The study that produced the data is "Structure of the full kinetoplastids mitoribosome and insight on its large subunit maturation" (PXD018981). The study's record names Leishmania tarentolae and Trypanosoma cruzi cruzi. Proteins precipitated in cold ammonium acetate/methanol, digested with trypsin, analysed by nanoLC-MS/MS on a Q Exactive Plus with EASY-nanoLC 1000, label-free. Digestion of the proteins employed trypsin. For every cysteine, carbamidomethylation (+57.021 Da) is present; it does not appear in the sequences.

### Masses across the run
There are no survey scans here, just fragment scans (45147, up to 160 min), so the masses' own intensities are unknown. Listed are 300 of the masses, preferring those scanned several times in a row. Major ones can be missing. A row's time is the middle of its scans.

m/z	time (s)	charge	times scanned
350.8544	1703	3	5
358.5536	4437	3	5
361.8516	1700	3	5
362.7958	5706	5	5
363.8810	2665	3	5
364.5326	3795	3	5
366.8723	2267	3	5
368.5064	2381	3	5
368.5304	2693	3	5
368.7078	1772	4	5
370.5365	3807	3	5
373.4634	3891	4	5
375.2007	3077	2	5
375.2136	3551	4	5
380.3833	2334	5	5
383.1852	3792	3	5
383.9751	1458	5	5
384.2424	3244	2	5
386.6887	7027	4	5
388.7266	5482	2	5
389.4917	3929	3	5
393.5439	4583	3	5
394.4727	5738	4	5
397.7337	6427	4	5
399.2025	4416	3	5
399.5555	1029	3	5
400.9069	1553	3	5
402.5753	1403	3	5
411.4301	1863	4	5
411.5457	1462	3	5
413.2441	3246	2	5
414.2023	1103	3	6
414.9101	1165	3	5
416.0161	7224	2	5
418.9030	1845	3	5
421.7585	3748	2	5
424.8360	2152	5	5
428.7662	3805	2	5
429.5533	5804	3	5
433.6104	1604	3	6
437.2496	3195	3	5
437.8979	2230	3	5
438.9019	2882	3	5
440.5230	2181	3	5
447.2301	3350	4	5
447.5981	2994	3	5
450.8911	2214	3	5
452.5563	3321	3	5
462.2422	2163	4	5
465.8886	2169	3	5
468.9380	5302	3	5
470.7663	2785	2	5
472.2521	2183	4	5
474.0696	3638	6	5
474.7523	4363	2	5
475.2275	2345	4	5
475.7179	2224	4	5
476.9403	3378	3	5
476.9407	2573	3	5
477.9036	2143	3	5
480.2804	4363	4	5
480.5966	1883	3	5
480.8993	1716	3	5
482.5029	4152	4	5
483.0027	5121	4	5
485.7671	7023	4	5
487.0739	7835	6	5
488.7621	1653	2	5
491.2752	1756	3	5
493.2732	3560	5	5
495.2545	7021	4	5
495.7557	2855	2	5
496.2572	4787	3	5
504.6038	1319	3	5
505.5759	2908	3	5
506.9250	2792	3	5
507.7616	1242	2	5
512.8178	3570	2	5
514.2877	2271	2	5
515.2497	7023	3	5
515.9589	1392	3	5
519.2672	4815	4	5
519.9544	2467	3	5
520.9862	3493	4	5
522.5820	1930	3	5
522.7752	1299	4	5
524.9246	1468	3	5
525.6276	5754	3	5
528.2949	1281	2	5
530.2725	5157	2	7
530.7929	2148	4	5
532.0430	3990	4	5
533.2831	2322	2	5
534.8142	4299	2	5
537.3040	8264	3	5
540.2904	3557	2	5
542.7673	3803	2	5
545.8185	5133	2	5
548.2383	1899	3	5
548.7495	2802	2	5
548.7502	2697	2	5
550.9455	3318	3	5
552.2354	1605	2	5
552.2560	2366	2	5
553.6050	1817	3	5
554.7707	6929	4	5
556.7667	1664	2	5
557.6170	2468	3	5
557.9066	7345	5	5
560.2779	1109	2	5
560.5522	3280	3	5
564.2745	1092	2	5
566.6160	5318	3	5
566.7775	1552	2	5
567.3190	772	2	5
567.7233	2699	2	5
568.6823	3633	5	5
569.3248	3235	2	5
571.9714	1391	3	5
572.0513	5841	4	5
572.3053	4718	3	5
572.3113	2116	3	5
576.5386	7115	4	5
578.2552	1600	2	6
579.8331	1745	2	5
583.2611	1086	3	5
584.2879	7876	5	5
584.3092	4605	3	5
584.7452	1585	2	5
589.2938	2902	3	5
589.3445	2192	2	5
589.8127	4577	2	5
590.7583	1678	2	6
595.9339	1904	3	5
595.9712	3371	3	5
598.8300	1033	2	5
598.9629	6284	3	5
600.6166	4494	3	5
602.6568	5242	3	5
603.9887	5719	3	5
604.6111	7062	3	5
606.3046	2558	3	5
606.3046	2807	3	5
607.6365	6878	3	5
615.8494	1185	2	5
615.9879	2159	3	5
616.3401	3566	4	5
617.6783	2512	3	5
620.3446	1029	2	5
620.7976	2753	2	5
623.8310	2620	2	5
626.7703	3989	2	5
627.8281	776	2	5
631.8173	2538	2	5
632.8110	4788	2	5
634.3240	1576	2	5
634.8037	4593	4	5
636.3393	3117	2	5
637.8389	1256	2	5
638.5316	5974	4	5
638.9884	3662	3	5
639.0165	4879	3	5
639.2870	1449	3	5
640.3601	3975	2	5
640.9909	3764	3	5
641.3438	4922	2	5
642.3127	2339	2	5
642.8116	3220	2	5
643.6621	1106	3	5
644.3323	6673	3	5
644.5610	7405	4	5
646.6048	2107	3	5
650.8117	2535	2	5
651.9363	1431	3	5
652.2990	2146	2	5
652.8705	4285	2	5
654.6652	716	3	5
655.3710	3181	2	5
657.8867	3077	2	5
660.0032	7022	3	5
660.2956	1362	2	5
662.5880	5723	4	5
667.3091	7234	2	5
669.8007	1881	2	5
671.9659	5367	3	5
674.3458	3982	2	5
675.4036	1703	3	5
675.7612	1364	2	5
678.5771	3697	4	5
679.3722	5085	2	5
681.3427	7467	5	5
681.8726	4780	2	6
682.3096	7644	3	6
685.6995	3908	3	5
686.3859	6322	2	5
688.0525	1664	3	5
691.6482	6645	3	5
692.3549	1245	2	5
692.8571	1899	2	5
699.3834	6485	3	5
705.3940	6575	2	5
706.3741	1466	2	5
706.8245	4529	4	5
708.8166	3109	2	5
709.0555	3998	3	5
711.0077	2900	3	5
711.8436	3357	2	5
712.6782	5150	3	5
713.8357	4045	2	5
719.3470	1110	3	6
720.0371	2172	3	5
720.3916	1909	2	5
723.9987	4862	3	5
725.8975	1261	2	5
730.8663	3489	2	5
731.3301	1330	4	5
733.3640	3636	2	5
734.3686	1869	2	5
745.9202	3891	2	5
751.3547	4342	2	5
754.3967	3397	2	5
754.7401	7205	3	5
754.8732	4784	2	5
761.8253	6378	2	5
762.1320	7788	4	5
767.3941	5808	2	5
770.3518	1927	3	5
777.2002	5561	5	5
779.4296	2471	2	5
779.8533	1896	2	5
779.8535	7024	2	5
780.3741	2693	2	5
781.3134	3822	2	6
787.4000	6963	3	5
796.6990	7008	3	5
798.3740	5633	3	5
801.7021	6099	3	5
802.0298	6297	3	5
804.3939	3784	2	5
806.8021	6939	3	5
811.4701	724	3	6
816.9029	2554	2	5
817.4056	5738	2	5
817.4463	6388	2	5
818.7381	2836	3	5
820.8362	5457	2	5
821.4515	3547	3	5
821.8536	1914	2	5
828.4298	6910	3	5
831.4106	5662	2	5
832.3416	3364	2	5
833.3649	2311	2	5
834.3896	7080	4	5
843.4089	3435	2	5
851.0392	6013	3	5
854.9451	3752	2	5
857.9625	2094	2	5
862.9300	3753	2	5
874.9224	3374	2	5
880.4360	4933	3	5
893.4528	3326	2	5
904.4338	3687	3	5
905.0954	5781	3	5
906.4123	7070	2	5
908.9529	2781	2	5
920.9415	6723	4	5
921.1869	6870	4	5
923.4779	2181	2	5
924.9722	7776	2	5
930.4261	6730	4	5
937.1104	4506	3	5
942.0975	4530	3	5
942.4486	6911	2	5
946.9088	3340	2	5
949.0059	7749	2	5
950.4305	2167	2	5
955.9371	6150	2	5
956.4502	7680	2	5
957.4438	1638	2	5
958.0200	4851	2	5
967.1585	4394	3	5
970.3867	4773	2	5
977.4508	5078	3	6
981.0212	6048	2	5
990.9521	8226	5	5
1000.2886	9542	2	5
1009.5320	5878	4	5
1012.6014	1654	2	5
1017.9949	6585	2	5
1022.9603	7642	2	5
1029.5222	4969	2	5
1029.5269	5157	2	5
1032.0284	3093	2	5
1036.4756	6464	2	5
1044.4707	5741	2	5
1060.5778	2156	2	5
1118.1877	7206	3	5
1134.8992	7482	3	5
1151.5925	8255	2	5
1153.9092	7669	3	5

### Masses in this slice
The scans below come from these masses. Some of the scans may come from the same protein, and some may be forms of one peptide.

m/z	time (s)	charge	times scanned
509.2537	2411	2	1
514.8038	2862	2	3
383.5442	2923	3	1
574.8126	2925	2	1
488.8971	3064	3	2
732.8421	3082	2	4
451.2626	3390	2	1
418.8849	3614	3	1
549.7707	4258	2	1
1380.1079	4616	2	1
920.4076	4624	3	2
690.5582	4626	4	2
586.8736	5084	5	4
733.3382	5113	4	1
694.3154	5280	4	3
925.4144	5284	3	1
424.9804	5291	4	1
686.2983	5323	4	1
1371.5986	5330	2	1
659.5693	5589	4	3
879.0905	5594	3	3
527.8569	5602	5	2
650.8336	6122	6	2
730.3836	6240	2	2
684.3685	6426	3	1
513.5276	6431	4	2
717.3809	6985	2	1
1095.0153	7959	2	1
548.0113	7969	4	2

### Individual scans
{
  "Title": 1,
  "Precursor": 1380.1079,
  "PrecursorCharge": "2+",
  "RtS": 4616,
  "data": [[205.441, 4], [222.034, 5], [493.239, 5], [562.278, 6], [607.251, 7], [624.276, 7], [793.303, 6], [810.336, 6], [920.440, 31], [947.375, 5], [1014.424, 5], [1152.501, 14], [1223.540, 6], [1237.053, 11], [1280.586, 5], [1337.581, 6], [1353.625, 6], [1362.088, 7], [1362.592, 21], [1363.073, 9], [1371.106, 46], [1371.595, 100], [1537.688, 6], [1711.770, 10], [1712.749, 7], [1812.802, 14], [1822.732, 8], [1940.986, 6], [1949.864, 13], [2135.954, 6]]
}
Identified fragments: 562.278: y4+, 920.440: y7+ +WAT, 1223.540: y10+ +STD, 1337.581: y11+ +N, 1537.688: y13+ +SL, 1711.770: y15+ +SS, 1812.802: y16+ +T, 1949.864: y17+ +H, 2135.954: y19+ +GE, 1237.053: y22++ +HAE, 624.276: b6+, 810.336: b8+ +GE, 607.251: b6-NH3+, 793.303: b8-NH3+, 1822.732: b18-NH3+, 1371.106: prec-H2O++, 1371.595: prec-NH3++
Best candidate: QASHAEGEHTSSSLNSTDWATQMQR (probable)
Source protein: Uncharacterized protein (C3747_136g108, A0A2V2W9E3, Trypanosoma cruzi)

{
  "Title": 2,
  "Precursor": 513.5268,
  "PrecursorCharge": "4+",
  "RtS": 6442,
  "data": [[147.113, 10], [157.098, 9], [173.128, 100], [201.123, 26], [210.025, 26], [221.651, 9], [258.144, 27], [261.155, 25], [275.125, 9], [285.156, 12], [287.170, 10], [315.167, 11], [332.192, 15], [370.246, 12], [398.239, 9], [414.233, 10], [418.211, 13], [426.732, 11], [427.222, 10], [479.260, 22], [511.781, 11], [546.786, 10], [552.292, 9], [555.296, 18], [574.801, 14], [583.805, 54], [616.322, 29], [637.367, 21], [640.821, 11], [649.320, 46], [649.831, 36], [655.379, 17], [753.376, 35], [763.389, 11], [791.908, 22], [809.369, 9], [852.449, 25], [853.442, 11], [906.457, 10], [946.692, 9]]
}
Identified fragments: 147.113: y1+ +K, 261.155: y2+ +N, 332.192: y3+ +A, 479.260: y4+ +F, 616.322: y5+ +H, 753.376: y6+ +H, 852.449: y7+ +V, 426.732: y7++, 511.781: y9++ +GI, 555.296: y10++ +S, 583.805: y11++ +G, 649.320: y12++ +M, 201.123: b2+ +TV, 258.144: b3+ +G, 655.379: b8+, 315.167: y3-NH3+, 418.211: y7-NH3++, 546.786: y10-NH3++, 574.801: y11-H2O++, 640.821: y12-NH3++, 637.367: b8-H2O+, 173.128: a2+, 157.098: int. VG, 275.125: int. HH, 285.156: int. GAGV
Best candidate: TVGVIGAGVMGSGIVHHFANK (confident)
Source protein: Trifunctional enzyme alpha subunit, mitochondrial-like protein (ECC02_007731, A0A7J6XYM3, Trypanosoma cruzi)

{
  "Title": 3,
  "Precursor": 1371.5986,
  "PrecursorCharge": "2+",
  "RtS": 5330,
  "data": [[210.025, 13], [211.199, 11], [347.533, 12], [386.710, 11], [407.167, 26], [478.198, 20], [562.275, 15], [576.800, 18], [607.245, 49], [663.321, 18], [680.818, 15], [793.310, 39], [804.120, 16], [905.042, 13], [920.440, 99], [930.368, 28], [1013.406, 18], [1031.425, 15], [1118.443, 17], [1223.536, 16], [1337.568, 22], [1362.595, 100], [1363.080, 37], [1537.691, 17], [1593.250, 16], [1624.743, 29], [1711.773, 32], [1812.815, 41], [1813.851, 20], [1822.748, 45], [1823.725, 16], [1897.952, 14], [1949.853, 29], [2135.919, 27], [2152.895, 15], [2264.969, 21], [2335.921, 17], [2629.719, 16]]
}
Compared with scan 1, the neutral mass is about 17.02 Da lighter. Recurring here: scan 1's y7+, y10+, y11+, y13+, y15+, y16+, y17+ and y19+. Shifted by that mass: that scan's b6+ to 607.245, b8+ to 793.310.
Identified fragments: 562.275: y4+, 663.321: y5+ +T, 920.440: y7+ +WA, 1223.536: y10+ +STD, 1337.568: y11+ +N, 1537.691: y13+ +SL, 1624.743: y14+ +S, 1711.773: y15+ +S, 1812.815: y16+ +T, 1949.853: y17+ +H, 2135.919: y19+ +GE, 2264.969: y20+ +E, 407.167: b4+, 478.198: b5+ +A, 607.245: b6+ +E, 793.310: b8+ +GE, 930.368: b9+ +H, 1031.425: b10+ +T, 1118.443: b11+ +S, 1822.748: b18+, 1013.406: b10-H2O+, 1362.595: prec-H2O++, 1363.080: prec-NH3++
Best candidate: [Gln->pyro-Glu]-QASHAEGEHTSSSLNSTDWATQMQR (confident)
Source protein: Uncharacterized protein (C3747_136g108, A0A2V2W9E3, Trypanosoma cruzi)

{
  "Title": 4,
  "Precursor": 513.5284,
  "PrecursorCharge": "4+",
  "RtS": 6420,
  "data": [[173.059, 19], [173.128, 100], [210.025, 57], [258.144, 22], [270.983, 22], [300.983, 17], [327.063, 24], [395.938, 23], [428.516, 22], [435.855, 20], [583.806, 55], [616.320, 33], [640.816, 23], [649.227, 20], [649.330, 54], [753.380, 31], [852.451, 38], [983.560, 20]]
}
Same precursor as scan 2 and at about the same time. Recurring here: scan 2's b3+, y5+, y6+, y7+, y11++ and y12++.
Identified fragments: 616.320: y5+, 753.380: y6+ +H, 852.451: y7+ +V, 583.806: y11++, 649.330: y12++ +M, 258.144: b3+ +TVG, 640.816: y12-NH3++, 173.128: a2+
Best candidate: TVGVIGAGVMGSGIVHHFANK (probable)
Source protein: Trifunctional enzyme alpha subunit, mitochondrial-like protein (ECC02_007731, A0A7J6XYM3, Trypanosoma cruzi)

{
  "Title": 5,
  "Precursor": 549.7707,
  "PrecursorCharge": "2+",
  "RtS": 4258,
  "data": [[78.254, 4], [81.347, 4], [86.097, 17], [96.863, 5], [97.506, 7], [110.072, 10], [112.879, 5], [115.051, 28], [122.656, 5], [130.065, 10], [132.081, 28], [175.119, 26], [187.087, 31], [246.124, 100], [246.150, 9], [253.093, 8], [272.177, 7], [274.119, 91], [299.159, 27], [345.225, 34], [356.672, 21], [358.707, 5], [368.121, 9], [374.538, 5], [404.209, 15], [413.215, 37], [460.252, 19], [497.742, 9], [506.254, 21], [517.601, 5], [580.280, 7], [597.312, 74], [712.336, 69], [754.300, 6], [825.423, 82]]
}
Identified fragments: 175.119: y1+ +R, 345.225: y3+ +VA, 460.252: y4+ +D, 597.312: y5+ +H, 299.159: y5++, 712.336: y6+ +D, 356.672: y6++, 825.423: y7+ +L, 413.215: y7++, 506.254: y8++ +W, 274.119: b2+ +SW, 580.280: y5-NH3+, 404.209: y7-H2O++, 497.742: y8-NH3++, 246.124: a2+, 253.093: int. DH, 368.121: int. DHD, 86.097: imm(L/I), 110.072: imm(H)
Best candidate: SWLDHDVAR (confident)
Source protein: Uncharacterized protein (C3747_136g108, A0A2V2W9E3, Trypanosoma cruzi)

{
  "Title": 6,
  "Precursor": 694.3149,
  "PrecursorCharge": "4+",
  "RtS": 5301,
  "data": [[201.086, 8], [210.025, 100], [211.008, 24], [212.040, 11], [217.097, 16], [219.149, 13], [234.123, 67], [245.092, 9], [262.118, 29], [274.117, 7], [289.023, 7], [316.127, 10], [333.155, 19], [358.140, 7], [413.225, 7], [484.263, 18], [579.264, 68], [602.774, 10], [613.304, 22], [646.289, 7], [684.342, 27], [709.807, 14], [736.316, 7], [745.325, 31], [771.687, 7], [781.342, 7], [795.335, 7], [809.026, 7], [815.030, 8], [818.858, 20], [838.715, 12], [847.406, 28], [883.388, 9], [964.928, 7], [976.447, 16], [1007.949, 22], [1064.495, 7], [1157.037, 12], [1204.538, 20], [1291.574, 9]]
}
Identified fragments: 413.225: y3+ +THR, 484.263: y4+ +A, 613.304: y5+ +E, 684.342: y6+ +A, 976.447: y8+ +EY, 1204.538: y10+ +PM, 602.774: y10++, 1291.574: y11+ +S, 646.289: y11++, 1007.949: y17++, 1064.495: y18++ +I, 1157.037: y21++ +GGA, 771.687: y21+++, 262.118: b2+ +NF, 333.155: b3+ +A, 245.092: b2-NH3+, 316.127: b3-NH3+, 234.123: a2+, 201.086: int. AE, 358.140: int. PME
Best candidate: NFAEGGAISYHHAQSPMEYAEATHR (confident)
Source protein: Uncharacterized protein (C3747_136g108, A0A2V2W9E3, Trypanosoma cruzi)

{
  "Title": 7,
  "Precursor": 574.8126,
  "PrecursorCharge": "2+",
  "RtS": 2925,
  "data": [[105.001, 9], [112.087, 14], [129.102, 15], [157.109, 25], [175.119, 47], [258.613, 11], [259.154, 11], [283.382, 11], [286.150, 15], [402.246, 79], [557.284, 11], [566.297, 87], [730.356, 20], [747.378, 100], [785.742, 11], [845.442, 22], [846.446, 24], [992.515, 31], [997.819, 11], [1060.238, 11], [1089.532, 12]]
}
Identified fragments: 175.119: y1+ +R, 402.246: y3+ +VQ, 845.442: y8+, 992.515: y9+ +F, 747.378: b7+, 846.446: b8+ +V, 157.109: y1-H2O+, 286.150: y2-NH3+, 730.356: b7-NH3+, 566.297: prec-NH3++, 112.087: imm(R-NH3)
Best candidate: RFAVASDVQR (confident)
Source protein: Trifunctional enzyme alpha subunit, mitochondrial-like protein (ECC02_007731, A0A7J6XYM3, Trypanosoma cruzi)

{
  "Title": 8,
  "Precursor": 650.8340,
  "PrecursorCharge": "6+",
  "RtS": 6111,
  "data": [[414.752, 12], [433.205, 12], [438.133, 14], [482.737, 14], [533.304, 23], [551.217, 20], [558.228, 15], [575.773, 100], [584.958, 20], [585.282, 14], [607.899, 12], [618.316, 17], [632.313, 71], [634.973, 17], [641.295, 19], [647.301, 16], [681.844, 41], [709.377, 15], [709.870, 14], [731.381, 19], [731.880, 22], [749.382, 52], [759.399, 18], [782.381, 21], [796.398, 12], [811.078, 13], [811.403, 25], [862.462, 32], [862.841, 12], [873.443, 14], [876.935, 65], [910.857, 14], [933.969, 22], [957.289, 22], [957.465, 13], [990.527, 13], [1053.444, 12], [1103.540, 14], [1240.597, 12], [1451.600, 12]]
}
Identified fragments: 1103.540: y11+, 1240.597: y12+ +H, 876.935: y17++, 584.958: y17+++, 433.205: b7++, 482.737: b8++ +V, 575.773: b10++ +AD, 632.313: b11++ +I, 681.844: b12++ +V, 731.381: b13++ +V, 811.078: b22+++, 731.880: b13++ 13C
Best candidate: RYAAEHHVADIVVENQSLLPSTQVHHSTSTSGSALR selected as M+2 (probable)
Source protein: Uncharacterized protein (C3747_136g108, A0A2V2W9E3, Trypanosoma cruzi)

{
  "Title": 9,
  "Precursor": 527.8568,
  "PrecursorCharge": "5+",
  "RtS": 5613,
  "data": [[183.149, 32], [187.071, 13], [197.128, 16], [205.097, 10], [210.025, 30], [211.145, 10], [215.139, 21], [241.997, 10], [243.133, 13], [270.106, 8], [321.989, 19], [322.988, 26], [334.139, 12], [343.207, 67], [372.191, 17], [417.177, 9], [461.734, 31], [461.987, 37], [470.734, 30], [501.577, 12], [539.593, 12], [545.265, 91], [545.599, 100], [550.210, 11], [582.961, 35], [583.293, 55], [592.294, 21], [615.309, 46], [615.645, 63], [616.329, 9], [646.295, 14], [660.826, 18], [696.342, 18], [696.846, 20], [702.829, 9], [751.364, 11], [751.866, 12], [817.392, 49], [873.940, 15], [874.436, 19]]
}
Identified fragments: 343.207: y3+ +PAR, 470.734: y7++, 592.294: y9++ +KD, 660.826: y10++ +H, 696.342: y11++ +A, 817.392: y14++ +GGQ, 545.265: y14+++, 873.940: y15++ +L, 582.961: y15+++, 615.309: y16+++ +P, 243.133: b2+ +EL, 461.734: y7-H2O++, 583.293: y9-H2O++, 751.364: y12-H2O++, 372.191: b3-H2O+, 215.139: a2+, 183.149: int. PL-CO, 187.071: int. GE, 205.097: int. FG, 211.145: int. PL, 334.139: int. FGE, 545.599: y14+++ 13C, 615.645: y16+++ 13C, 696.846: y11++ 13C, 751.866: y12-H2O++ 13C, 874.436: y15++ 13C
Best candidate: ELFGETDPLGGQAHKDYYRDPAR (probable)
Source protein: Uncharacterized protein (C3747_136g108, A0A2V2W9E3, Trypanosoma cruzi)

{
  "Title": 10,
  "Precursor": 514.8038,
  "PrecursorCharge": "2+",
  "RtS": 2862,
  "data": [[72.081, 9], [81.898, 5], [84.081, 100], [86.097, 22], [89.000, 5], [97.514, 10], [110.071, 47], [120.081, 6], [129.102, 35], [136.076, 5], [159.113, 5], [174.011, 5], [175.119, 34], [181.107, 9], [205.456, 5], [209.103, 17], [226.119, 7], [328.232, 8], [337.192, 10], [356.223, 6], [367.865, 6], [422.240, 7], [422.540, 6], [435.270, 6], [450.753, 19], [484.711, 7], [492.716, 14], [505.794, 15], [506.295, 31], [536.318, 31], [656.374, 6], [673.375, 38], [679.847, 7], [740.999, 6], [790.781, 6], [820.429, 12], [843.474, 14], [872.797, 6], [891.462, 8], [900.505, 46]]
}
Identified fragments: 175.119: y1+ +R, 435.270: y3+ +FI, 536.318: y4+ +T, 673.375: y5+ +H, 337.192: y5++, 843.474: y7+ +GL, 422.240: y7++, 900.505: y8+ +G, 450.753: y8++, 356.223: b4+, 226.119: b3-NH3+, 328.232: a4+, 505.794: prec-H2O++, 506.295: prec-NH3++, 84.081: imm(K-NH3), 86.097: imm(L/I), 110.071: imm(H), 120.081: imm(F)
Best candidate: KGGLHTFIR (confident)
Source protein: Uncharacterized protein (C3747_136g108, A0A2V2W9E3, Trypanosoma cruzi)

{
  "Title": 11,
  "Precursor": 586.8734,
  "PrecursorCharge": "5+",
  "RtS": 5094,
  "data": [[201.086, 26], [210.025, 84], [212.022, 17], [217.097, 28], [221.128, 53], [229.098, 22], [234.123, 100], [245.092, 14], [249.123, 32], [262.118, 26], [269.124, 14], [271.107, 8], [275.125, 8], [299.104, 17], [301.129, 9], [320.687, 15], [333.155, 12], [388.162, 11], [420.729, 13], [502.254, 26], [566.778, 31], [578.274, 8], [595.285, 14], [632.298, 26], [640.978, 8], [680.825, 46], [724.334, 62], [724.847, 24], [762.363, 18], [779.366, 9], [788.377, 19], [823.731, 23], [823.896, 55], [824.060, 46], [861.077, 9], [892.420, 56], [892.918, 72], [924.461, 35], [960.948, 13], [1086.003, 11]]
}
Against scan 6, the neutral mass is about 156.10 Da heavier. The peaks in common include that scan's b2+ and b3+. Shifted by that mass, divided by the ion's charge: that scan's y10++ to 680.825 (y11++ here), y11++ to 724.334 (y12++ here), y17++ to 1086.003 (y18++ here), y21+++ to 823.731 (y22+++ here).
Identified fragments: 320.687: y5++, 420.729: y7++ +AE, 502.254: y8++ +Y, 566.778: y9++ +E, 632.298: y10++ +M, 680.825: y11++ +P, 724.334: y12++ +S, 788.377: y13++ +Q, 823.896: y14++ +A, 892.420: y15++ +H, 595.285: y15+++, 960.948: y16++ +H, 640.978: y16+++, 1086.003: y18++ +SY, 823.731: y22+++, 262.118: b2+ +NF, 333.155: b3+ +A, 779.366: y13-H2O++, 245.092: b2-NH3+, 234.123: a2+, 201.086: int. AE, 275.125: int. HH, 301.129: int. YH, 388.162: int. SYH, 824.060: y22+++ 13C, 892.918: y15++ 13C
Best candidate: NFAEGGAISYHHAQSPMEYAEATHRR (confident)
Source protein: Uncharacterized protein (C3747_136g108, A0A2V2W9E3, Trypanosoma cruzi)

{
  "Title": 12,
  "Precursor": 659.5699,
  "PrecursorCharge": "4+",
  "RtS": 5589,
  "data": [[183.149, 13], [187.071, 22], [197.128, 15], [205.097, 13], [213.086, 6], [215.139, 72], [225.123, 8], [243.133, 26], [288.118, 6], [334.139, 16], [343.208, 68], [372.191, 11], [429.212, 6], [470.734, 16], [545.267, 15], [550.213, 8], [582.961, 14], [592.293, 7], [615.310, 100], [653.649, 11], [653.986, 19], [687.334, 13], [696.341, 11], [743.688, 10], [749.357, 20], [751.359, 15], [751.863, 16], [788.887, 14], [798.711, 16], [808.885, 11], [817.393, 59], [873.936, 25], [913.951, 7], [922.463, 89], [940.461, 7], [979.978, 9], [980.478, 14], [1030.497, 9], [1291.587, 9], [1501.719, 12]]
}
The same neutral mass as scan 9, in a different charge state and at about the same time. Shared peaks include that scan's y7++, y9++, y11++, y14++, y14+++, y15++, y15+++ and y16+++.
Identified fragments: 343.208: y3+ +PAR, 940.461: y7+, 470.734: y7++, 592.293: y9++ +KD, 696.341: y11++ +AH, 788.887: y13++ +GQ, 817.393: y14++ +G, 545.267: y14+++, 873.936: y15++ +L, 582.961: y15+++, 922.463: y16++ +P, 615.310: y16+++, 979.978: y17++ +D, 653.649: y17+++, 1030.497: y18++ +T, 687.334: y18+++, 749.357: y20+++ +GE, 243.133: b2+ +EL, 1501.719: y12-H2O+, 751.359: y12-H2O++, 751.863: y12-NH3++, 808.885: y14-NH3++, 913.951: y16-NH3++, 225.123: b2-H2O+, 372.191: b3-H2O+, 429.212: b4-H2O+, 215.139: a2+, 187.071: int. GE, 205.097: int. FG, 213.086: int. DP, 288.118: int. GET, 334.139: int. FGE, 653.986: y17+++ 13C, 980.478: y17++ 13C
Best candidate: ELFGETDPLGGQAHKDYYRDPAR (confident)
Source protein: Uncharacterized protein (C3747_136g108, A0A2V2W9E3, Trypanosoma cruzi)

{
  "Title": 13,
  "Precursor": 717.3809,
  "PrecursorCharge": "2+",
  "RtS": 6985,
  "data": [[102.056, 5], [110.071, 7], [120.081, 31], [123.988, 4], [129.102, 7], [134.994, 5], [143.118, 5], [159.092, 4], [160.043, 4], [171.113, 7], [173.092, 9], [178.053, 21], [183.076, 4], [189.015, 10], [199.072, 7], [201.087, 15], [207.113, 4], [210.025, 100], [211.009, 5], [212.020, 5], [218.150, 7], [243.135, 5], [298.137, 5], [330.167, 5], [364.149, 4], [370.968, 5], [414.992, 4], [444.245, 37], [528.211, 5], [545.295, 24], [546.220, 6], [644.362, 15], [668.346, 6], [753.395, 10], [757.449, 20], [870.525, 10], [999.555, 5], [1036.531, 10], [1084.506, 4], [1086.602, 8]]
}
Identified fragments: 218.150: y2+ +AK, 444.245: y4+ +PE, 545.295: y5+ +T, 644.362: y6+ +V, 757.449: y7+ +L, 870.525: y8+ +L, 1086.602: y10+ +SE, 201.087: b2+ +EA, 129.102: y1-H2O+, 330.167: y3-NH3+, 183.076: b2-H2O+, 546.220: b5-H2O+, 102.056: a1+, 173.092: a2+, 243.135: int. EL, 364.149: int. FSE, 120.081: imm(F)
Best candidate: EAFSELLVTPEAK (confident)
Source protein: Trifunctional enzyme alpha subunit, mitochondrial-like protein (ECC02_007731, A0A7J6XYM3, Trypanosoma cruzi)

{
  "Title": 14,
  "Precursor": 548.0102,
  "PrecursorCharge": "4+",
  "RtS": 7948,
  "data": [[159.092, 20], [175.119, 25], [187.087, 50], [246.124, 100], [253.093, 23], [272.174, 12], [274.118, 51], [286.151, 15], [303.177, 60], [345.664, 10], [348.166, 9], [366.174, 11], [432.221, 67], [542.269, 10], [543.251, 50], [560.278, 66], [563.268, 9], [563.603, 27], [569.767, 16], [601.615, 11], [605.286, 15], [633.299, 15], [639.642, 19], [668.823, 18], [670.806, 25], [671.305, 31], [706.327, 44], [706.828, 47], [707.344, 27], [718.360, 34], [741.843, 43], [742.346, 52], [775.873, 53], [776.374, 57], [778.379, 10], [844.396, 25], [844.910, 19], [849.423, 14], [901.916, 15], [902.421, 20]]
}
Relative to scan 5, the neutral mass is about 1090.48 Da heavier. The peaks in common include that scan's b2+ and y1+. Moved by the same mass, divided by the ion's charge: that scan's y5++ to 844.396 (y14++ here), y6++ to 901.916 (y15++ here).
Identified fragments: 175.119: y1+ +R, 303.177: y2+ +Q, 432.221: y3+ +E, 560.278: y4+ +Q, 707.344: y5+ +F, 778.379: y6+ +A, 849.423: y7+ +A, 633.299: y10++ +RME, 668.823: y11++ +A, 718.360: y12++ +V, 775.873: y13++ +D, 844.396: y14++ +H, 563.268: y14+++, 901.916: y15++ +D, 601.615: y15+++, 274.118: b2+ +SW, 670.806: b11++, 706.327: b12++ +A, 741.843: b13++ +A, 286.151: y2-NH3+, 542.269: y4-H2O+, 543.251: y4-NH3+, 345.664: y5-NH3++, 246.124: a2+, 253.093: int. DH, 366.174: int. LDH, 159.092: imm(W), 671.305: b11++ 13C, 706.828: b12++ 13C, 742.346: b13++ 13C, 776.374: y13++ 13C, 902.421: y15++ 13C
Best candidate: SWLDHDVARMEAAFQEQR (confident)
Source protein: Uncharacterized protein (C3747_136g108, A0A2V2W9E3, Trypanosoma cruzi)

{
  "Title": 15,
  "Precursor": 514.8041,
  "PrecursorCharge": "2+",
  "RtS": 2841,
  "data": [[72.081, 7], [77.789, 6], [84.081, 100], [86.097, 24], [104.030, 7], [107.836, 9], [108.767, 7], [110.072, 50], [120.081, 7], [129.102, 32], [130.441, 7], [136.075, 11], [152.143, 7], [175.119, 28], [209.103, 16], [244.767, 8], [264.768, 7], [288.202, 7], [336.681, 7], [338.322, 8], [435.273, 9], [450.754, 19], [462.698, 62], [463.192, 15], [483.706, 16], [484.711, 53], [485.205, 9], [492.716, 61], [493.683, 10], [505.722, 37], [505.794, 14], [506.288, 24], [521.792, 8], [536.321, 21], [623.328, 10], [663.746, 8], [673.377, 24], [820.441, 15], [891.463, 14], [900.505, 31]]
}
Same precursor as scan 10 and at about the same time. Shared peaks include that scan's y1+, y3+, y4+, y5+, y8+ and y8++.
Identified fragments: 175.119: y1+ +R, 288.202: y2+ +I, 435.273: y3+ +F, 536.321: y4+ +T, 673.377: y5+ +H, 900.505: y8+ +GGL, 450.754: y8++, 505.794: prec-H2O++, 506.288: prec-NH3++, 84.081: imm(K-NH3), 86.097: imm(L/I), 110.072: imm(H), 120.081: imm(F)
Best candidate: KGGLHTFIR (confident)
Source protein: Uncharacterized protein (C3747_136g108, A0A2V2W9E3, Trypanosoma cruzi)

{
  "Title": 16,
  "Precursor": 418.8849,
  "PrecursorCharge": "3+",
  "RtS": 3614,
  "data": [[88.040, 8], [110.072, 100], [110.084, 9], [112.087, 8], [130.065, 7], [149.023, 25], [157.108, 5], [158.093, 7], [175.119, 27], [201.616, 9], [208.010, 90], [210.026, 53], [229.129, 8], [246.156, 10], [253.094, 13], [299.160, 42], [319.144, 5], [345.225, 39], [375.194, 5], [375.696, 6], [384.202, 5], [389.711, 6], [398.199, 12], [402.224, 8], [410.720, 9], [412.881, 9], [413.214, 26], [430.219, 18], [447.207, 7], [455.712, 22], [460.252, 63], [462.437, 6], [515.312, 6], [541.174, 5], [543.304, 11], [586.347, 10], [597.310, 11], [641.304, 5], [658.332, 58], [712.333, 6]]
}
Compared with scan 5, this peptide measures about 156.11 Da heavier. The peaks in common include that scan's y1+, y3+, y4+, y5+, y5++, y6+ and y7++. Shifted by that mass: scan 5's b2+ to 430.219 (b3+ here).
Identified fragments: 175.119: y1+ +R, 246.156: y2+ +A, 345.225: y3+ +V, 460.252: y4+ +D, 597.310: y5+ +H, 299.160: y5++, 712.333: y6+ +D, 413.214: y7++ +L, 430.219: b3+ +RSW, 543.304: b4+ +L, 658.332: b5+ +D, 398.199: b6++ +H, 455.712: b7++ +D, 157.108: y1-H2O+, 158.093: y1-NH3+, 229.129: y2-NH3+, 641.304: b5-NH3+, 402.224: a3+, 515.312: a4+, 412.881: prec-H2O+++, 253.094: int. DH, 88.040: imm(D), 110.072: imm(H), 112.087: imm(R-NH3)
Best candidate: RSWLDHDVAR (confident)
Source protein: Uncharacterized protein (C3747_136g108, A0A2V2W9E3, Trypanosoma cruzi)

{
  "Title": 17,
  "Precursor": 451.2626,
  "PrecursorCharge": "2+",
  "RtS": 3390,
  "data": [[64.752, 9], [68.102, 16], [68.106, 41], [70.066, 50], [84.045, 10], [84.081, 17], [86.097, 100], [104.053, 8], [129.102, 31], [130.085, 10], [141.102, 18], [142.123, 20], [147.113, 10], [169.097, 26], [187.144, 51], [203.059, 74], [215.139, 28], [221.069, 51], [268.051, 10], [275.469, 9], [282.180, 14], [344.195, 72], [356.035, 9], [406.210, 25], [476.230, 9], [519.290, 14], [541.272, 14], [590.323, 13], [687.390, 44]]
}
Identified fragments: 147.113: y1+ +K, 406.210: y3+ +MQ, 519.290: y4+ +I, 590.323: y5+ +A, 687.390: y6+ +P, 344.195: y6++, 215.139: b2+ +IT, 129.102: y1-H2O+, 130.085: y1-NH3+, 187.144: a2+, 141.102: int. PA-CO, 169.097: int. PA, 282.180: int. PAI, 70.066: imm(P), 84.045: imm(Q-NH3), 84.081: imm(K-NH3), 86.097: imm(L/I), 104.053: imm(M)
Best candidate: ITPAIMQK (probable)
Source protein: Trifunctional enzyme alpha subunit, mitochondrial-like protein (ECC02_007731, A0A7J6XYM3, Trypanosoma cruzi)

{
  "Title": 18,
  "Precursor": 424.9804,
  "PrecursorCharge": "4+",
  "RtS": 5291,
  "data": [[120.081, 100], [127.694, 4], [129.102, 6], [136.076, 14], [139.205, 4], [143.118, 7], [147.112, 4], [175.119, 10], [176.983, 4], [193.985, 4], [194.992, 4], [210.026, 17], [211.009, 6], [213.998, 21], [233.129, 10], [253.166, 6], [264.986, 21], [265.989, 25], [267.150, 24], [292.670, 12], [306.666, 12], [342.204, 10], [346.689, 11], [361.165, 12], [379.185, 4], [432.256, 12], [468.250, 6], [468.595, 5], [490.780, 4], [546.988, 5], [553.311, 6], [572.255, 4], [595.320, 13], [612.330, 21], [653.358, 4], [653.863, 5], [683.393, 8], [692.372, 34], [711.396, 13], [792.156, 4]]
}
Identified fragments: 175.119: y1+ +R, 432.256: y3+ +KE, 595.320: y4+ +Y, 692.372: y5+ +P, 346.689: y5++, 653.358: y10++, 267.150: a2+, 612.330: int. PNRPF, 711.396: int. PNRPFV, 120.081: imm(F), 136.076: imm(Y), 653.863: y10++ 13C
Best candidate: FFPNRPFVPYKER (probable)
Source protein: Trifunctional enzyme alpha subunit, mitochondrial-like protein (ECC02_007731, A0A7J6XYM3, Trypanosoma cruzi)

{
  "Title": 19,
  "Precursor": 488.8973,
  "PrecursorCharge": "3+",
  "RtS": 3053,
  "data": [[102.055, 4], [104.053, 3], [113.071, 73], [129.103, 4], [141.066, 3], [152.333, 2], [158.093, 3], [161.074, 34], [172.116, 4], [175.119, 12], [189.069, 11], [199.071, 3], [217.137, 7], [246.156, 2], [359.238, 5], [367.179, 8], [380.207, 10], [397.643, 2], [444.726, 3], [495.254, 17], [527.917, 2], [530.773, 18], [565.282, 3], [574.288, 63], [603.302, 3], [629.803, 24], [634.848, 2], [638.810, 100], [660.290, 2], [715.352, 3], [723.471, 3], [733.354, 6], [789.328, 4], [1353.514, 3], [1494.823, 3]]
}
Identified fragments: 175.119: y1+ +R, 246.156: y2+ +A, 359.238: y3+ +L, 603.302: y5+ +DE, 380.207: y6++ +R, 444.726: y7++ +E, 495.254: y8++ +T, 530.773: y9++ +A, 574.288: y10++ +S, 638.810: y11++ +E, 189.069: b2+ +GM, 158.093: y1-NH3+, 565.282: y10-H2O++, 629.803: y11-H2O++, 161.074: a2+, 102.055: imm(E), 104.053: imm(M)
Best candidate: GMESATERDELAR (confident)
Source protein: Uncharacterized protein (C3747_136g108, A0A2V2W9E3, Trypanosoma cruzi)

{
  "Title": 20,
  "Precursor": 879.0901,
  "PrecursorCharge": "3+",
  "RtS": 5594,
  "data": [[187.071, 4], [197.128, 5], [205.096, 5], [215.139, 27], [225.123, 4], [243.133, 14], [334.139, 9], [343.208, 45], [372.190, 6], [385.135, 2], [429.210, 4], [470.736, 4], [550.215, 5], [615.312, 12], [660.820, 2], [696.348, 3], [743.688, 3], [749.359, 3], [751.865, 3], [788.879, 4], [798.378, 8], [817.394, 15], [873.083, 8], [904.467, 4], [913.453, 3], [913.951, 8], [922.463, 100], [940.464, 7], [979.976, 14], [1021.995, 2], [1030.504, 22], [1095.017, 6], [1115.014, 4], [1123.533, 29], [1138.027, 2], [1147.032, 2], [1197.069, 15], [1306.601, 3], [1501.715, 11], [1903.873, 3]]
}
The same neutral mass as scan 9, in a different charge state and at about the same time. Recurring here: that scan's b2+, y3+, y7++, y10++, y11++ and y14++.
Identified fragments: 343.208: y3+ +PAR, 940.464: y7+, 470.736: y7++, 660.820: y10++ +HKD, 696.348: y11++ +A, 788.879: y13++ +GQ, 817.394: y14++ +G, 922.463: y16++ +PL, 979.976: y17++ +D, 1030.504: y18++ +T, 1095.017: y19++ +E, 1123.533: y20++ +G, 749.359: y20+++, 1197.069: y21++ +F, 798.378: y21+++, 243.133: b2+ +EL, 1147.032: b20++, 1501.715: y12-H2O+, 751.865: y12-NH3++, 913.453: y16-H2O++, 913.951: y16-NH3++, 1021.995: y18-NH3++, 1115.014: y20-NH3++, 225.123: b2-H2O+, 372.190: b3-H2O+, 429.210: b4-H2O+, 1138.027: b20-H2O++, 215.139: a2+, 873.083: prec-H2O+++, 187.071: int. GE, 205.096: int. FG, 334.139: int. FGE
Best candidate: ELFGETDPLGGQAHKDYYRDPAR (confident)
Source protein: Uncharacterized protein (C3747_136g108, A0A2V2W9E3, Trypanosoma cruzi)

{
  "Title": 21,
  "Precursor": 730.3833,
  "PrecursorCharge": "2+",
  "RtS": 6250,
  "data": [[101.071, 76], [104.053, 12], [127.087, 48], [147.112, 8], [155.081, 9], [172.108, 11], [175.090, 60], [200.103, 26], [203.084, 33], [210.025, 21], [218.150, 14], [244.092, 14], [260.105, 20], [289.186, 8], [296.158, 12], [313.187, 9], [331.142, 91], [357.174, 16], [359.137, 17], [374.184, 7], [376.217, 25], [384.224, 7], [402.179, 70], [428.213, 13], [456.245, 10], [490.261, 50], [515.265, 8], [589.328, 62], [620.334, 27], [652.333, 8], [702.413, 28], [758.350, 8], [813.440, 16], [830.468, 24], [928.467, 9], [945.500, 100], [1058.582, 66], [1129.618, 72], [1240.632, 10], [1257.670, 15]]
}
Identified fragments: 147.112: y1+ +K, 830.468: y7+, 945.500: y8+ +D, 1058.582: y9+ +L, 1129.618: y10+ +A, 260.105: b2+ +QM, 331.142: b3+ +A, 402.179: b4+ +A, 515.265: b5+ +L, 813.440: y7-NH3+, 928.467: y8-NH3+, 101.071: a1+, 374.184: a4+, 175.090: int. MA-CO, 203.084: int. MA, 104.053: imm(M)
Best candidate: QMAALDREVADLK (confident)
Source protein: Uncharacterized protein (ECC02_000085, A0A7J6YIK1, Trypanosoma cruzi)

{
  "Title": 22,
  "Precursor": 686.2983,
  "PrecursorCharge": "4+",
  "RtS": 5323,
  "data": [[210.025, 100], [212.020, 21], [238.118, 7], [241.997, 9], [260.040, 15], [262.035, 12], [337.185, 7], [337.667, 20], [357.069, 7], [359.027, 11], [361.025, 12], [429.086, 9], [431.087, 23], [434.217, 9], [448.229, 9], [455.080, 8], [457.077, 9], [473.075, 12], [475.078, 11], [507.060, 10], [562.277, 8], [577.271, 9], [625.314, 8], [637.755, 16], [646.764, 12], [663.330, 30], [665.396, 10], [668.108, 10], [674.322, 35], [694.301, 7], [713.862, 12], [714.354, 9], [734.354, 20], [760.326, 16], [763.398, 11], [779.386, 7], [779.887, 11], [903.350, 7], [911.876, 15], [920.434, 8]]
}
Same neutral mass as scan 3, at another charge and at about the same time. Shared peaks include scan 3's y4+, y5+ and y7+.
Identified fragments: 434.217: y3+ +MQR, 562.277: y4+ +Q, 663.330: y5+ +T, 734.354: y6+ +A, 920.434: y7+ +W, 646.764: b13++, 760.326: b15++ +LN, 911.876: b18++ +STD, 637.755: b13-H2O++, 694.301: b14-H2O++, 903.350: b18-NH3++
Best candidate: [Gln->pyro-Glu]-QASHAEGEHTSSSLNSTDWATQMQR (probable)
Source protein: Uncharacterized protein (C3747_136g108, A0A2V2W9E3, Trypanosoma cruzi)

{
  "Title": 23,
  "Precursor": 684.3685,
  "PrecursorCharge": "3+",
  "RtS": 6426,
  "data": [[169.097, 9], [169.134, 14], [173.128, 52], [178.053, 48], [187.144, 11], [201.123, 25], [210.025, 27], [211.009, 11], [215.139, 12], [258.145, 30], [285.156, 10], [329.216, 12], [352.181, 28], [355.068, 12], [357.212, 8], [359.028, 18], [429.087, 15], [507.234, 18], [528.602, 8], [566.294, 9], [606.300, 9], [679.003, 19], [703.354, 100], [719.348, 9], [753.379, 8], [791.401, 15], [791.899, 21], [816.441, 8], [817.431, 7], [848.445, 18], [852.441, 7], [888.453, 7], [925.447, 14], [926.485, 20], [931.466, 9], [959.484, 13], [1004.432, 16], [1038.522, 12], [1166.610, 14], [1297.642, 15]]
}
Same neutral mass as scan 4, in a different charge state and at about the same time. Recurring here: that scan's b3+, y6+ and y7+.
Identified fragments: 753.379: y6+, 852.441: y7+ +V, 1166.610: y11+, 1297.642: y12+ +M, 791.401: y16++, 201.123: b2+ +TV, 258.145: b3+ +G, 357.212: b4+ +V, 173.128: a2+, 329.216: a4+, 285.156: int. GAGV, 791.899: y16++ 13C
Best candidate: TVGVIGAGVMGSGIVHHFANK (probable)
Source protein: Trifunctional enzyme alpha subunit, mitochondrial-like protein (ECC02_007731, A0A7J6XYM3, Trypanosoma cruzi)

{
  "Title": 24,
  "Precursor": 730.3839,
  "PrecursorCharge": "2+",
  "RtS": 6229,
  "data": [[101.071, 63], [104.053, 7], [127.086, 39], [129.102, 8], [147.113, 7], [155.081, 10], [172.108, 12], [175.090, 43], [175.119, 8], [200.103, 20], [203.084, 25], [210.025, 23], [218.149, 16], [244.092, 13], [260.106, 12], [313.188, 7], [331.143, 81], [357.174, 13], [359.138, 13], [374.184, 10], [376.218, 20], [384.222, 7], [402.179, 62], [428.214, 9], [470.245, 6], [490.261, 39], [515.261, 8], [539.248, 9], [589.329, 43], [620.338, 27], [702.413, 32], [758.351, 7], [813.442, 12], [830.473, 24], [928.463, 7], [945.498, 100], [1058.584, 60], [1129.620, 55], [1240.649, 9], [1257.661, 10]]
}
The same precursor as scan 21 and at about the same time. The peaks in common include that scan's b3+, b4+, b5+, y1+, y7+, y8+, y9+ and y10+.
Identified fragments: 147.113: y1+ +K, 830.473: y7+, 945.498: y8+ +D, 1058.584: y9+ +L, 1129.620: y10+ +A, 260.106: b2+ +QM, 331.143: b3+ +A, 402.179: b4+ +A, 515.261: b5+ +L, 129.102: y1-H2O+, 813.442: y7-NH3+, 928.463: y8-NH3+, 101.071: a1+, 374.184: a4+, 175.090: int. MA-CO, 203.084: int. MA, 104.053: imm(M)
Best candidate: QMAALDREVADLK (confident)
Source protein: Uncharacterized protein (ECC02_000085, A0A7J6YIK1, Trypanosoma cruzi)

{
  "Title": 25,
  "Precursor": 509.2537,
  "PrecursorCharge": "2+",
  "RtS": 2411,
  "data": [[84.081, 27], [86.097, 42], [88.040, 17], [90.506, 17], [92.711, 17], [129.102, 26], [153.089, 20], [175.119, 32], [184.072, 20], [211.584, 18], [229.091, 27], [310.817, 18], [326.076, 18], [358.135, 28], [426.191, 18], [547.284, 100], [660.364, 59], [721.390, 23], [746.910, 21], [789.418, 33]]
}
Identified fragments: 175.119: y1+ +R, 547.284: y5+, 660.364: y6+ +I, 789.418: y7+ +E, 229.091: b2+ +NN, 358.135: b3+ +E, 86.097: imm(L/I)
Best candidate: NNEIGEVSR (probable)
Source protein: Double RNA binding domain protein 3 (ECC02_005295, A0A7J6Y4Q7, Trypanosoma cruzi)

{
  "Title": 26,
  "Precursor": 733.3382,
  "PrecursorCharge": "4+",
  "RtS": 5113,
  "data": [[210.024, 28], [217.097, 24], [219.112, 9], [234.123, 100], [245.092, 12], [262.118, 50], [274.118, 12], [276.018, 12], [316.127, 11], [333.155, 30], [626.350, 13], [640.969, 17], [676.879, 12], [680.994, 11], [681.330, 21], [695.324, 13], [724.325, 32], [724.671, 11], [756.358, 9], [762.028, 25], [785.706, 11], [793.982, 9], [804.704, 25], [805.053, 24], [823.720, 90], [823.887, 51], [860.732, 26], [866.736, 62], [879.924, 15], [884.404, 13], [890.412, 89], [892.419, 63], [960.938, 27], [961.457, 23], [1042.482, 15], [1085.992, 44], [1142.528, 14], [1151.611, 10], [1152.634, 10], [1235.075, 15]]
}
The same neutral mass as scan 11, in a different charge state and at about the same time. The peaks in common include scan 11's b2+, b3+, y14++, y15++, y16++, y16+++, y18++ and y22+++.
Identified fragments: 823.887: y14++, 892.419: y15++ +H, 960.938: y16++ +H, 640.969: y16+++, 1042.482: y17++ +Y, 695.324: y17+++, 1085.992: y18++ +S, 724.325: y18+++, 1142.528: y19++ +I, 762.028: y19+++, 785.706: y20+++ +A, 804.704: y21+++ +G, 1235.075: y22++ +G, 823.720: y22+++, 866.736: y23+++ +E, 890.412: y24+++ +A, 262.118: b2+ +NF, 333.155: b3+ +A, 245.092: b2-NH3+, 316.127: b3-NH3+, 234.123: a2+, 219.112: int. FA
Best candidate: NFAEGGAISYHHAQSPMEYAEATHRR (probable)
Source protein: Uncharacterized protein (C3747_136g108, A0A2V2W9E3, Trypanosoma cruzi)

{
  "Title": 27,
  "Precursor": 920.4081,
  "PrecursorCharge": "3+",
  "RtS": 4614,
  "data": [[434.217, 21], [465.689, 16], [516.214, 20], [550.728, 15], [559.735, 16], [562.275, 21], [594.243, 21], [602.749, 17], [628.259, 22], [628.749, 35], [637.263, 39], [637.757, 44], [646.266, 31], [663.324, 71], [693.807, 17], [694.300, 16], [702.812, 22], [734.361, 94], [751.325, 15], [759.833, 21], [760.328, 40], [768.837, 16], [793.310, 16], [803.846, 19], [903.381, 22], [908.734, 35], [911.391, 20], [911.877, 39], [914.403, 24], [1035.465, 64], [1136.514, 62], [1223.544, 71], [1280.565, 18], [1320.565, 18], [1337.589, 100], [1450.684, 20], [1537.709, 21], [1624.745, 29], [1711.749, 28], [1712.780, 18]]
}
Same neutral mass as scan 1, at another charge and at about the same time. The peaks in common include that scan's y4+, y10+, y11+ and y13+.
Identified fragments: 434.217: y3+ +MQR, 562.275: y4+ +Q, 663.324: y5+ +T, 734.361: y6+ +A, 1035.465: y8+ +DW, 1136.514: y9+ +T, 1223.544: y10+ +S, 1337.589: y11+ +N, 1450.684: y12+ +L, 1537.709: y13+ +S, 1624.745: y14+ +S, 1280.565: y23++, 768.837: b15++, 1320.565: y11-NH3+, 793.310: b8-NH3+, 465.689: b9-NH3++, 516.214: b10-NH3++, 602.749: b12-H2O++, 646.266: b13-H2O++, 702.812: b14-H2O++, 759.833: b15-H2O++, 760.328: b15-NH3++, 803.846: b16-NH3++, 911.391: b18-H2O++, 911.877: b18-NH3++, 914.403: prec-H2O+++
Best candidate: QASHAEGEHTSSSLNSTDWATQMQR (confident)
Source protein: Uncharacterized protein (C3747_136g108, A0A2V2W9E3, Trypanosoma cruzi)

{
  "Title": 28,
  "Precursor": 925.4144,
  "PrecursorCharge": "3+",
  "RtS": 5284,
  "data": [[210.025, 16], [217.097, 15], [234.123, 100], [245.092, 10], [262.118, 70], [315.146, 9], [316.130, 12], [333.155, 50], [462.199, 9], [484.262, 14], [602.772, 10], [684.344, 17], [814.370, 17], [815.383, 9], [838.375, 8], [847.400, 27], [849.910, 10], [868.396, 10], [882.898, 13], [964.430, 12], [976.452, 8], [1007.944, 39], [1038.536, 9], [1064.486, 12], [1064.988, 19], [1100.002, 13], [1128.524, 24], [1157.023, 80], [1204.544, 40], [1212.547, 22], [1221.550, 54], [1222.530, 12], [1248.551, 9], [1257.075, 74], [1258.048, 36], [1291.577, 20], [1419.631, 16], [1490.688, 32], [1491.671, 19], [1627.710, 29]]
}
Same neutral mass as scan 6, at another charge and at about the same time. Recurring here: scan 6's y6+, y8+, y10+, y10++, y11+, y17++, y18++ and y21++.
Identified fragments: 484.262: y4+, 684.344: y6+ +AE, 976.452: y8+ +EY, 1204.544: y10+ +PM, 602.772: y10++, 1291.577: y11+ +S, 1419.631: y12+ +Q, 1490.688: y13+ +A, 1627.710: y14+ +H, 814.370: y14++, 882.898: y15++ +H, 1007.944: y17++ +SY, 1064.486: y18++ +I, 1100.002: y19++ +A, 1128.524: y20++ +G, 1157.023: y21++ +G, 1221.550: y22++ +E, 1257.075: y23++ +A, 838.375: y23+++, 262.118: b2+ +NF, 333.155: b3+ +A, 462.199: b4+ +E, 847.400: b9+, 964.430: b18++, 1212.547: y22-H2O++, 1248.551: y23-NH3++, 245.092: b2-NH3+, 315.146: b3-H2O+, 316.130: b3-NH3+, 234.123: a2+, 1064.988: y18++ 13C
Best candidate: NFAEGGAISYHHAQSPMEYAEATHR (confident)
Source protein: Uncharacterized protein (C3747_136g108, A0A2V2W9E3, Trypanosoma cruzi)

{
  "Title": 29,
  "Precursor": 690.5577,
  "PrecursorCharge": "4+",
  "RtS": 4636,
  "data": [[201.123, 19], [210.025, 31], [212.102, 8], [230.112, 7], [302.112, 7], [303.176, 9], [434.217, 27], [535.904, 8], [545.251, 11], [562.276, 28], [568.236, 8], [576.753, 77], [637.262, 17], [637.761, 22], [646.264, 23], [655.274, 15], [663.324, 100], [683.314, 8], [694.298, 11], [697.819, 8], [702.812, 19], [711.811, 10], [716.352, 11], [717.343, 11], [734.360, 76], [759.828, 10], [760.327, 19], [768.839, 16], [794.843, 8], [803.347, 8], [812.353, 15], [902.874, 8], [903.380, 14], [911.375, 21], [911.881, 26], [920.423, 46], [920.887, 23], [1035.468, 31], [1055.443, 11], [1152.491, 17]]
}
Same neutral mass as scan 27, at another charge and at about the same time. Recurring here: scan 27's b15++, y3+, y4+, y5+, y6+ and y8+.
Identified fragments: 303.176: y2+ +QR, 434.217: y3+ +M, 562.276: y4+ +Q, 663.324: y5+ +T, 734.360: y6+ +A, 1035.468: y8+ +DW, 568.236: b11++, 655.274: b13++ +SS, 711.811: b14++ +L, 768.839: b15++ +N, 812.353: b16++ +S, 545.251: y4-NH3+, 716.352: y6-H2O+, 646.264: b13-H2O++, 702.812: b14-H2O++, 759.828: b15-H2O++, 760.327: b15-NH3++, 803.347: b16-H2O++, 911.375: b18-H2O++, 911.881: b18-NH3++, 201.123: int. SL, 212.102: int. TQ-H2O, 230.112: int. TQ, 302.112: int. DW
Best candidate: QASHAEGEHTSSSLNSTDWATQMQR (confident)
Source protein: Uncharacterized protein (C3747_136g108, A0A2V2W9E3, Trypanosoma cruzi)

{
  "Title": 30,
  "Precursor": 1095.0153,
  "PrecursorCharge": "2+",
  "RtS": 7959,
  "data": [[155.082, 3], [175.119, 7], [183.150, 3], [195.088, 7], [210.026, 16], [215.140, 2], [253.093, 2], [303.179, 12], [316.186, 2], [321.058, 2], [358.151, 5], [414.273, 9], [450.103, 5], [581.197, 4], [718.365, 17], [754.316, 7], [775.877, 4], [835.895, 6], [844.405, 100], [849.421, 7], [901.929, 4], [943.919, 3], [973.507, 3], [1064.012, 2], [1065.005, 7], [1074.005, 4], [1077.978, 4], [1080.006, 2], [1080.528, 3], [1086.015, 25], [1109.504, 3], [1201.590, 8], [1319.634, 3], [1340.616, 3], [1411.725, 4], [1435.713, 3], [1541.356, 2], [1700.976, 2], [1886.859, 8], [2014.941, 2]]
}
The same neutral mass as scan 14, in a different charge state and at about the same time. Shared peaks include scan 14's y1+, y2+, y7+, y12++, y13++, y14++ and y15++.
Identified fragments: 175.119: y1+ +R, 303.179: y2+ +Q, 849.421: y7+, 1109.504: y9+ +ME, 1435.713: y12+ +VAR, 718.365: y12++, 775.877: y13++ +D, 844.405: y14++ +H, 901.929: y15++ +D, 754.316: b6+, 1080.528: b9+ +VAR, 1340.616: b11+ +ME, 1886.859: b16+, 943.919: b16++, 2014.941: b17+ +Q, 1319.634: y11-NH3+, 835.895: y14-NH3++, 1086.015: prec-H2O++, 253.093: int. DH
Best candidate: SWLDHDVARMEAAFQEQR (probable)
Source protein: Uncharacterized protein (C3747_136g108, A0A2V2W9E3, Trypanosoma cruzi)

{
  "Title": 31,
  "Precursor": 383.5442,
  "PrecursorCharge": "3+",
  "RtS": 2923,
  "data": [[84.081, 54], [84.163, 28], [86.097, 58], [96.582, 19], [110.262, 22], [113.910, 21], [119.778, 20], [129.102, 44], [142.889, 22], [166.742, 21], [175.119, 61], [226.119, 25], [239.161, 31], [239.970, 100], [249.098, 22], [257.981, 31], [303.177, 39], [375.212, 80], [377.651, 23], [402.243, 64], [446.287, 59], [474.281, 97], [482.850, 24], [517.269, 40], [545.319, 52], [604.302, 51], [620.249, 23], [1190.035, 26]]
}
Identified fragments: 175.119: y1+ +R, 303.177: y2+ +Q, 402.243: y3+ +V, 517.269: y4+ +D, 604.302: y5+ +S, 375.212: b3+ +RFA, 474.281: b4+ +V, 545.319: b5+ +A, 446.287: a4+
Best candidate: RFAVASDVQR (confident)
Source protein: Trifunctional enzyme alpha subunit, mitochondrial-like protein (ECC02_007731, A0A7J6XYM3, Trypanosoma cruzi)

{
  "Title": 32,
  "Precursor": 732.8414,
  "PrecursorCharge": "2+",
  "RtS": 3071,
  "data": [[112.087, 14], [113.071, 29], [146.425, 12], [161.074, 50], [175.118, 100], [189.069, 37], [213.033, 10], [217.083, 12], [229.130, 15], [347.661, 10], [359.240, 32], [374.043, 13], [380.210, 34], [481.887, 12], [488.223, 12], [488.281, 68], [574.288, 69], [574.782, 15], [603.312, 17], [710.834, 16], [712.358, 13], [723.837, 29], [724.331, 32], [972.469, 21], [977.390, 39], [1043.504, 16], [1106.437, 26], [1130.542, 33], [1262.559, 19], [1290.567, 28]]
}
Same neutral mass as scan 19, in a different charge state and at about the same time. Recurring here: scan 19's b2+, y1+, y3+, y5+, y6++ and y10++.
Identified fragments: 175.118: y1+ +R, 359.240: y3+ +LA, 488.281: y4+ +E, 603.312: y5+ +D, 380.210: y6++ +R, 574.288: y10++, 189.069: b2+ +GM, 977.390: b9+, 1106.437: b10+ +E, 1290.567: b12+ +LA, 229.130: y2-NH3+, 972.469: y8-NH3+, 1043.504: y9-NH3+, 1130.542: y10-NH3+, 161.074: a2+, 1262.559: a12+, 723.837: prec-H2O++, 724.331: prec-NH3++, 217.083: int. ES, 112.087: imm(R-NH3)
Best candidate: GMESATERDELAR (confident)
Source protein: Uncharacterized protein (C3747_136g108, A0A2V2W9E3, Trypanosoma cruzi)

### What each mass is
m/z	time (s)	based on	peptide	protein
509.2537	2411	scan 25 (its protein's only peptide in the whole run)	NNEIGEVSR	Double RNA binding domain protein 3 (A0A7J6Y4Q7) (rests on one peptide)
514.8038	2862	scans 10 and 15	KGGLHTFIR	Uncharacterized protein (A0A2V2W9E3)
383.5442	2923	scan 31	RFAVASDVQR	Trifunctional enzyme alpha subunit, mitochondrial-like protein (A0A7J6XYM3)
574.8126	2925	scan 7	RFAVASDVQR	Trifunctional enzyme alpha subunit, mitochondrial-like protein (A0A7J6XYM3)
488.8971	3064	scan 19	GMESATERDELAR	Uncharacterized protein (A0A2V2W9E3)
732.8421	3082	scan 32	GMESATERDELAR	Uncharacterized protein (A0A2V2W9E3)
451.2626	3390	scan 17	ITPAIMQK	Trifunctional enzyme alpha subunit, mitochondrial-like protein (A0A7J6XYM3)
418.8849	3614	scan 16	RSWLDHDVAR	Uncharacterized protein (A0A2V2W9E3)
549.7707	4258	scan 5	SWLDHDVAR	Uncharacterized protein (A0A2V2W9E3)
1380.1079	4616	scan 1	QASHAEGEHTSSSLNSTDWATQMQR	Uncharacterized protein (A0A2V2W9E3)
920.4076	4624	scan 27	QASHAEGEHTSSSLNSTDWATQMQR	Uncharacterized protein (A0A2V2W9E3)
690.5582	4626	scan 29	QASHAEGEHTSSSLNSTDWATQMQR	Uncharacterized protein (A0A2V2W9E3)
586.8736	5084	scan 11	NFAEGGAISYHHAQSPMEYAEATHRR	Uncharacterized protein (A0A2V2W9E3)
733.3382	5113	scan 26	NFAEGGAISYHHAQSPMEYAEATHRR	Uncharacterized protein (A0A2V2W9E3)
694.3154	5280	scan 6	NFAEGGAISYHHAQSPMEYAEATHR	Uncharacterized protein (A0A2V2W9E3)
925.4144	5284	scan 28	NFAEGGAISYHHAQSPMEYAEATHR	Uncharacterized protein (A0A2V2W9E3)
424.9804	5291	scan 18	FFPNRPFVPYKER	Trifunctional enzyme alpha subunit, mitochondrial-like protein (A0A7J6XYM3)
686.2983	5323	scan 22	[Gln->pyro-Glu]-QASHAEGEHTSSSLNSTDWATQMQR	Uncharacterized protein (A0A2V2W9E3)
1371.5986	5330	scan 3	[Gln->pyro-Glu]-QASHAEGEHTSSSLNSTDWATQMQR	Uncharacterized protein (A0A2V2W9E3)
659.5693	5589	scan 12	ELFGETDPLGGQAHKDYYRDPAR	Uncharacterized protein (A0A2V2W9E3)
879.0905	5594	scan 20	ELFGETDPLGGQAHKDYYRDPAR	Uncharacterized protein (A0A2V2W9E3)
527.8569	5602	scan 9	ELFGETDPLGGQAHKDYYRDPAR	Uncharacterized protein (A0A2V2W9E3)
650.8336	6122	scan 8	RYAAEHHVADIVVENQSLLPSTQVHHSTSTSGSALR selected as M+2	Uncharacterized protein (A0A2V2W9E3)
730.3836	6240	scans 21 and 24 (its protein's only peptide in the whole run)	QMAALDREVADLK	Uncharacterized protein (A0A7J6YIK1) (rests on one peptide)
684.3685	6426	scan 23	TVGVIGAGVMGSGIVHHFANK	Trifunctional enzyme alpha subunit, mitochondrial-like protein (A0A7J6XYM3)
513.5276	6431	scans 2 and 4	TVGVIGAGVMGSGIVHHFANK	Trifunctional enzyme alpha subunit, mitochondrial-like protein (A0A7J6XYM3)
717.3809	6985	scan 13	EAFSELLVTPEAK	Trifunctional enzyme alpha subunit, mitochondrial-like protein (A0A7J6XYM3)
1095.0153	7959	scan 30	SWLDHDVARMEAAFQEQR	Uncharacterized protein (A0A2V2W9E3)
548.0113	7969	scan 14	SWLDHDVARMEAAFQEQR	Uncharacterized protein (A0A2V2W9E3)

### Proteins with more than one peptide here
- Scans 1, 3, 5, 6, 8, 9, 10, 11, 12, 14, 15, 16, 19, 20, 22, 26, 27, 28, 29, 30 and 32: 10 peptides of Uncharacterized protein (C3747_136g108, A0A2V2W9E3, Trypanosoma cruzi). These scans cover residues 29-37, 49-96, 106-149 and 154-202 of its 1175 residues.
- Scans 2, 4, 7, 13, 17, 18, 23 and 31: 5 peptides of Trifunctional enzyme alpha subunit, mitochondrial-like protein (ECC02_007731, A0A7J6XYM3, Trypanosoma cruzi). These scans cover residues 356-368, 399-419, 453-460, 650-659 and 795-807 of its 816 residues.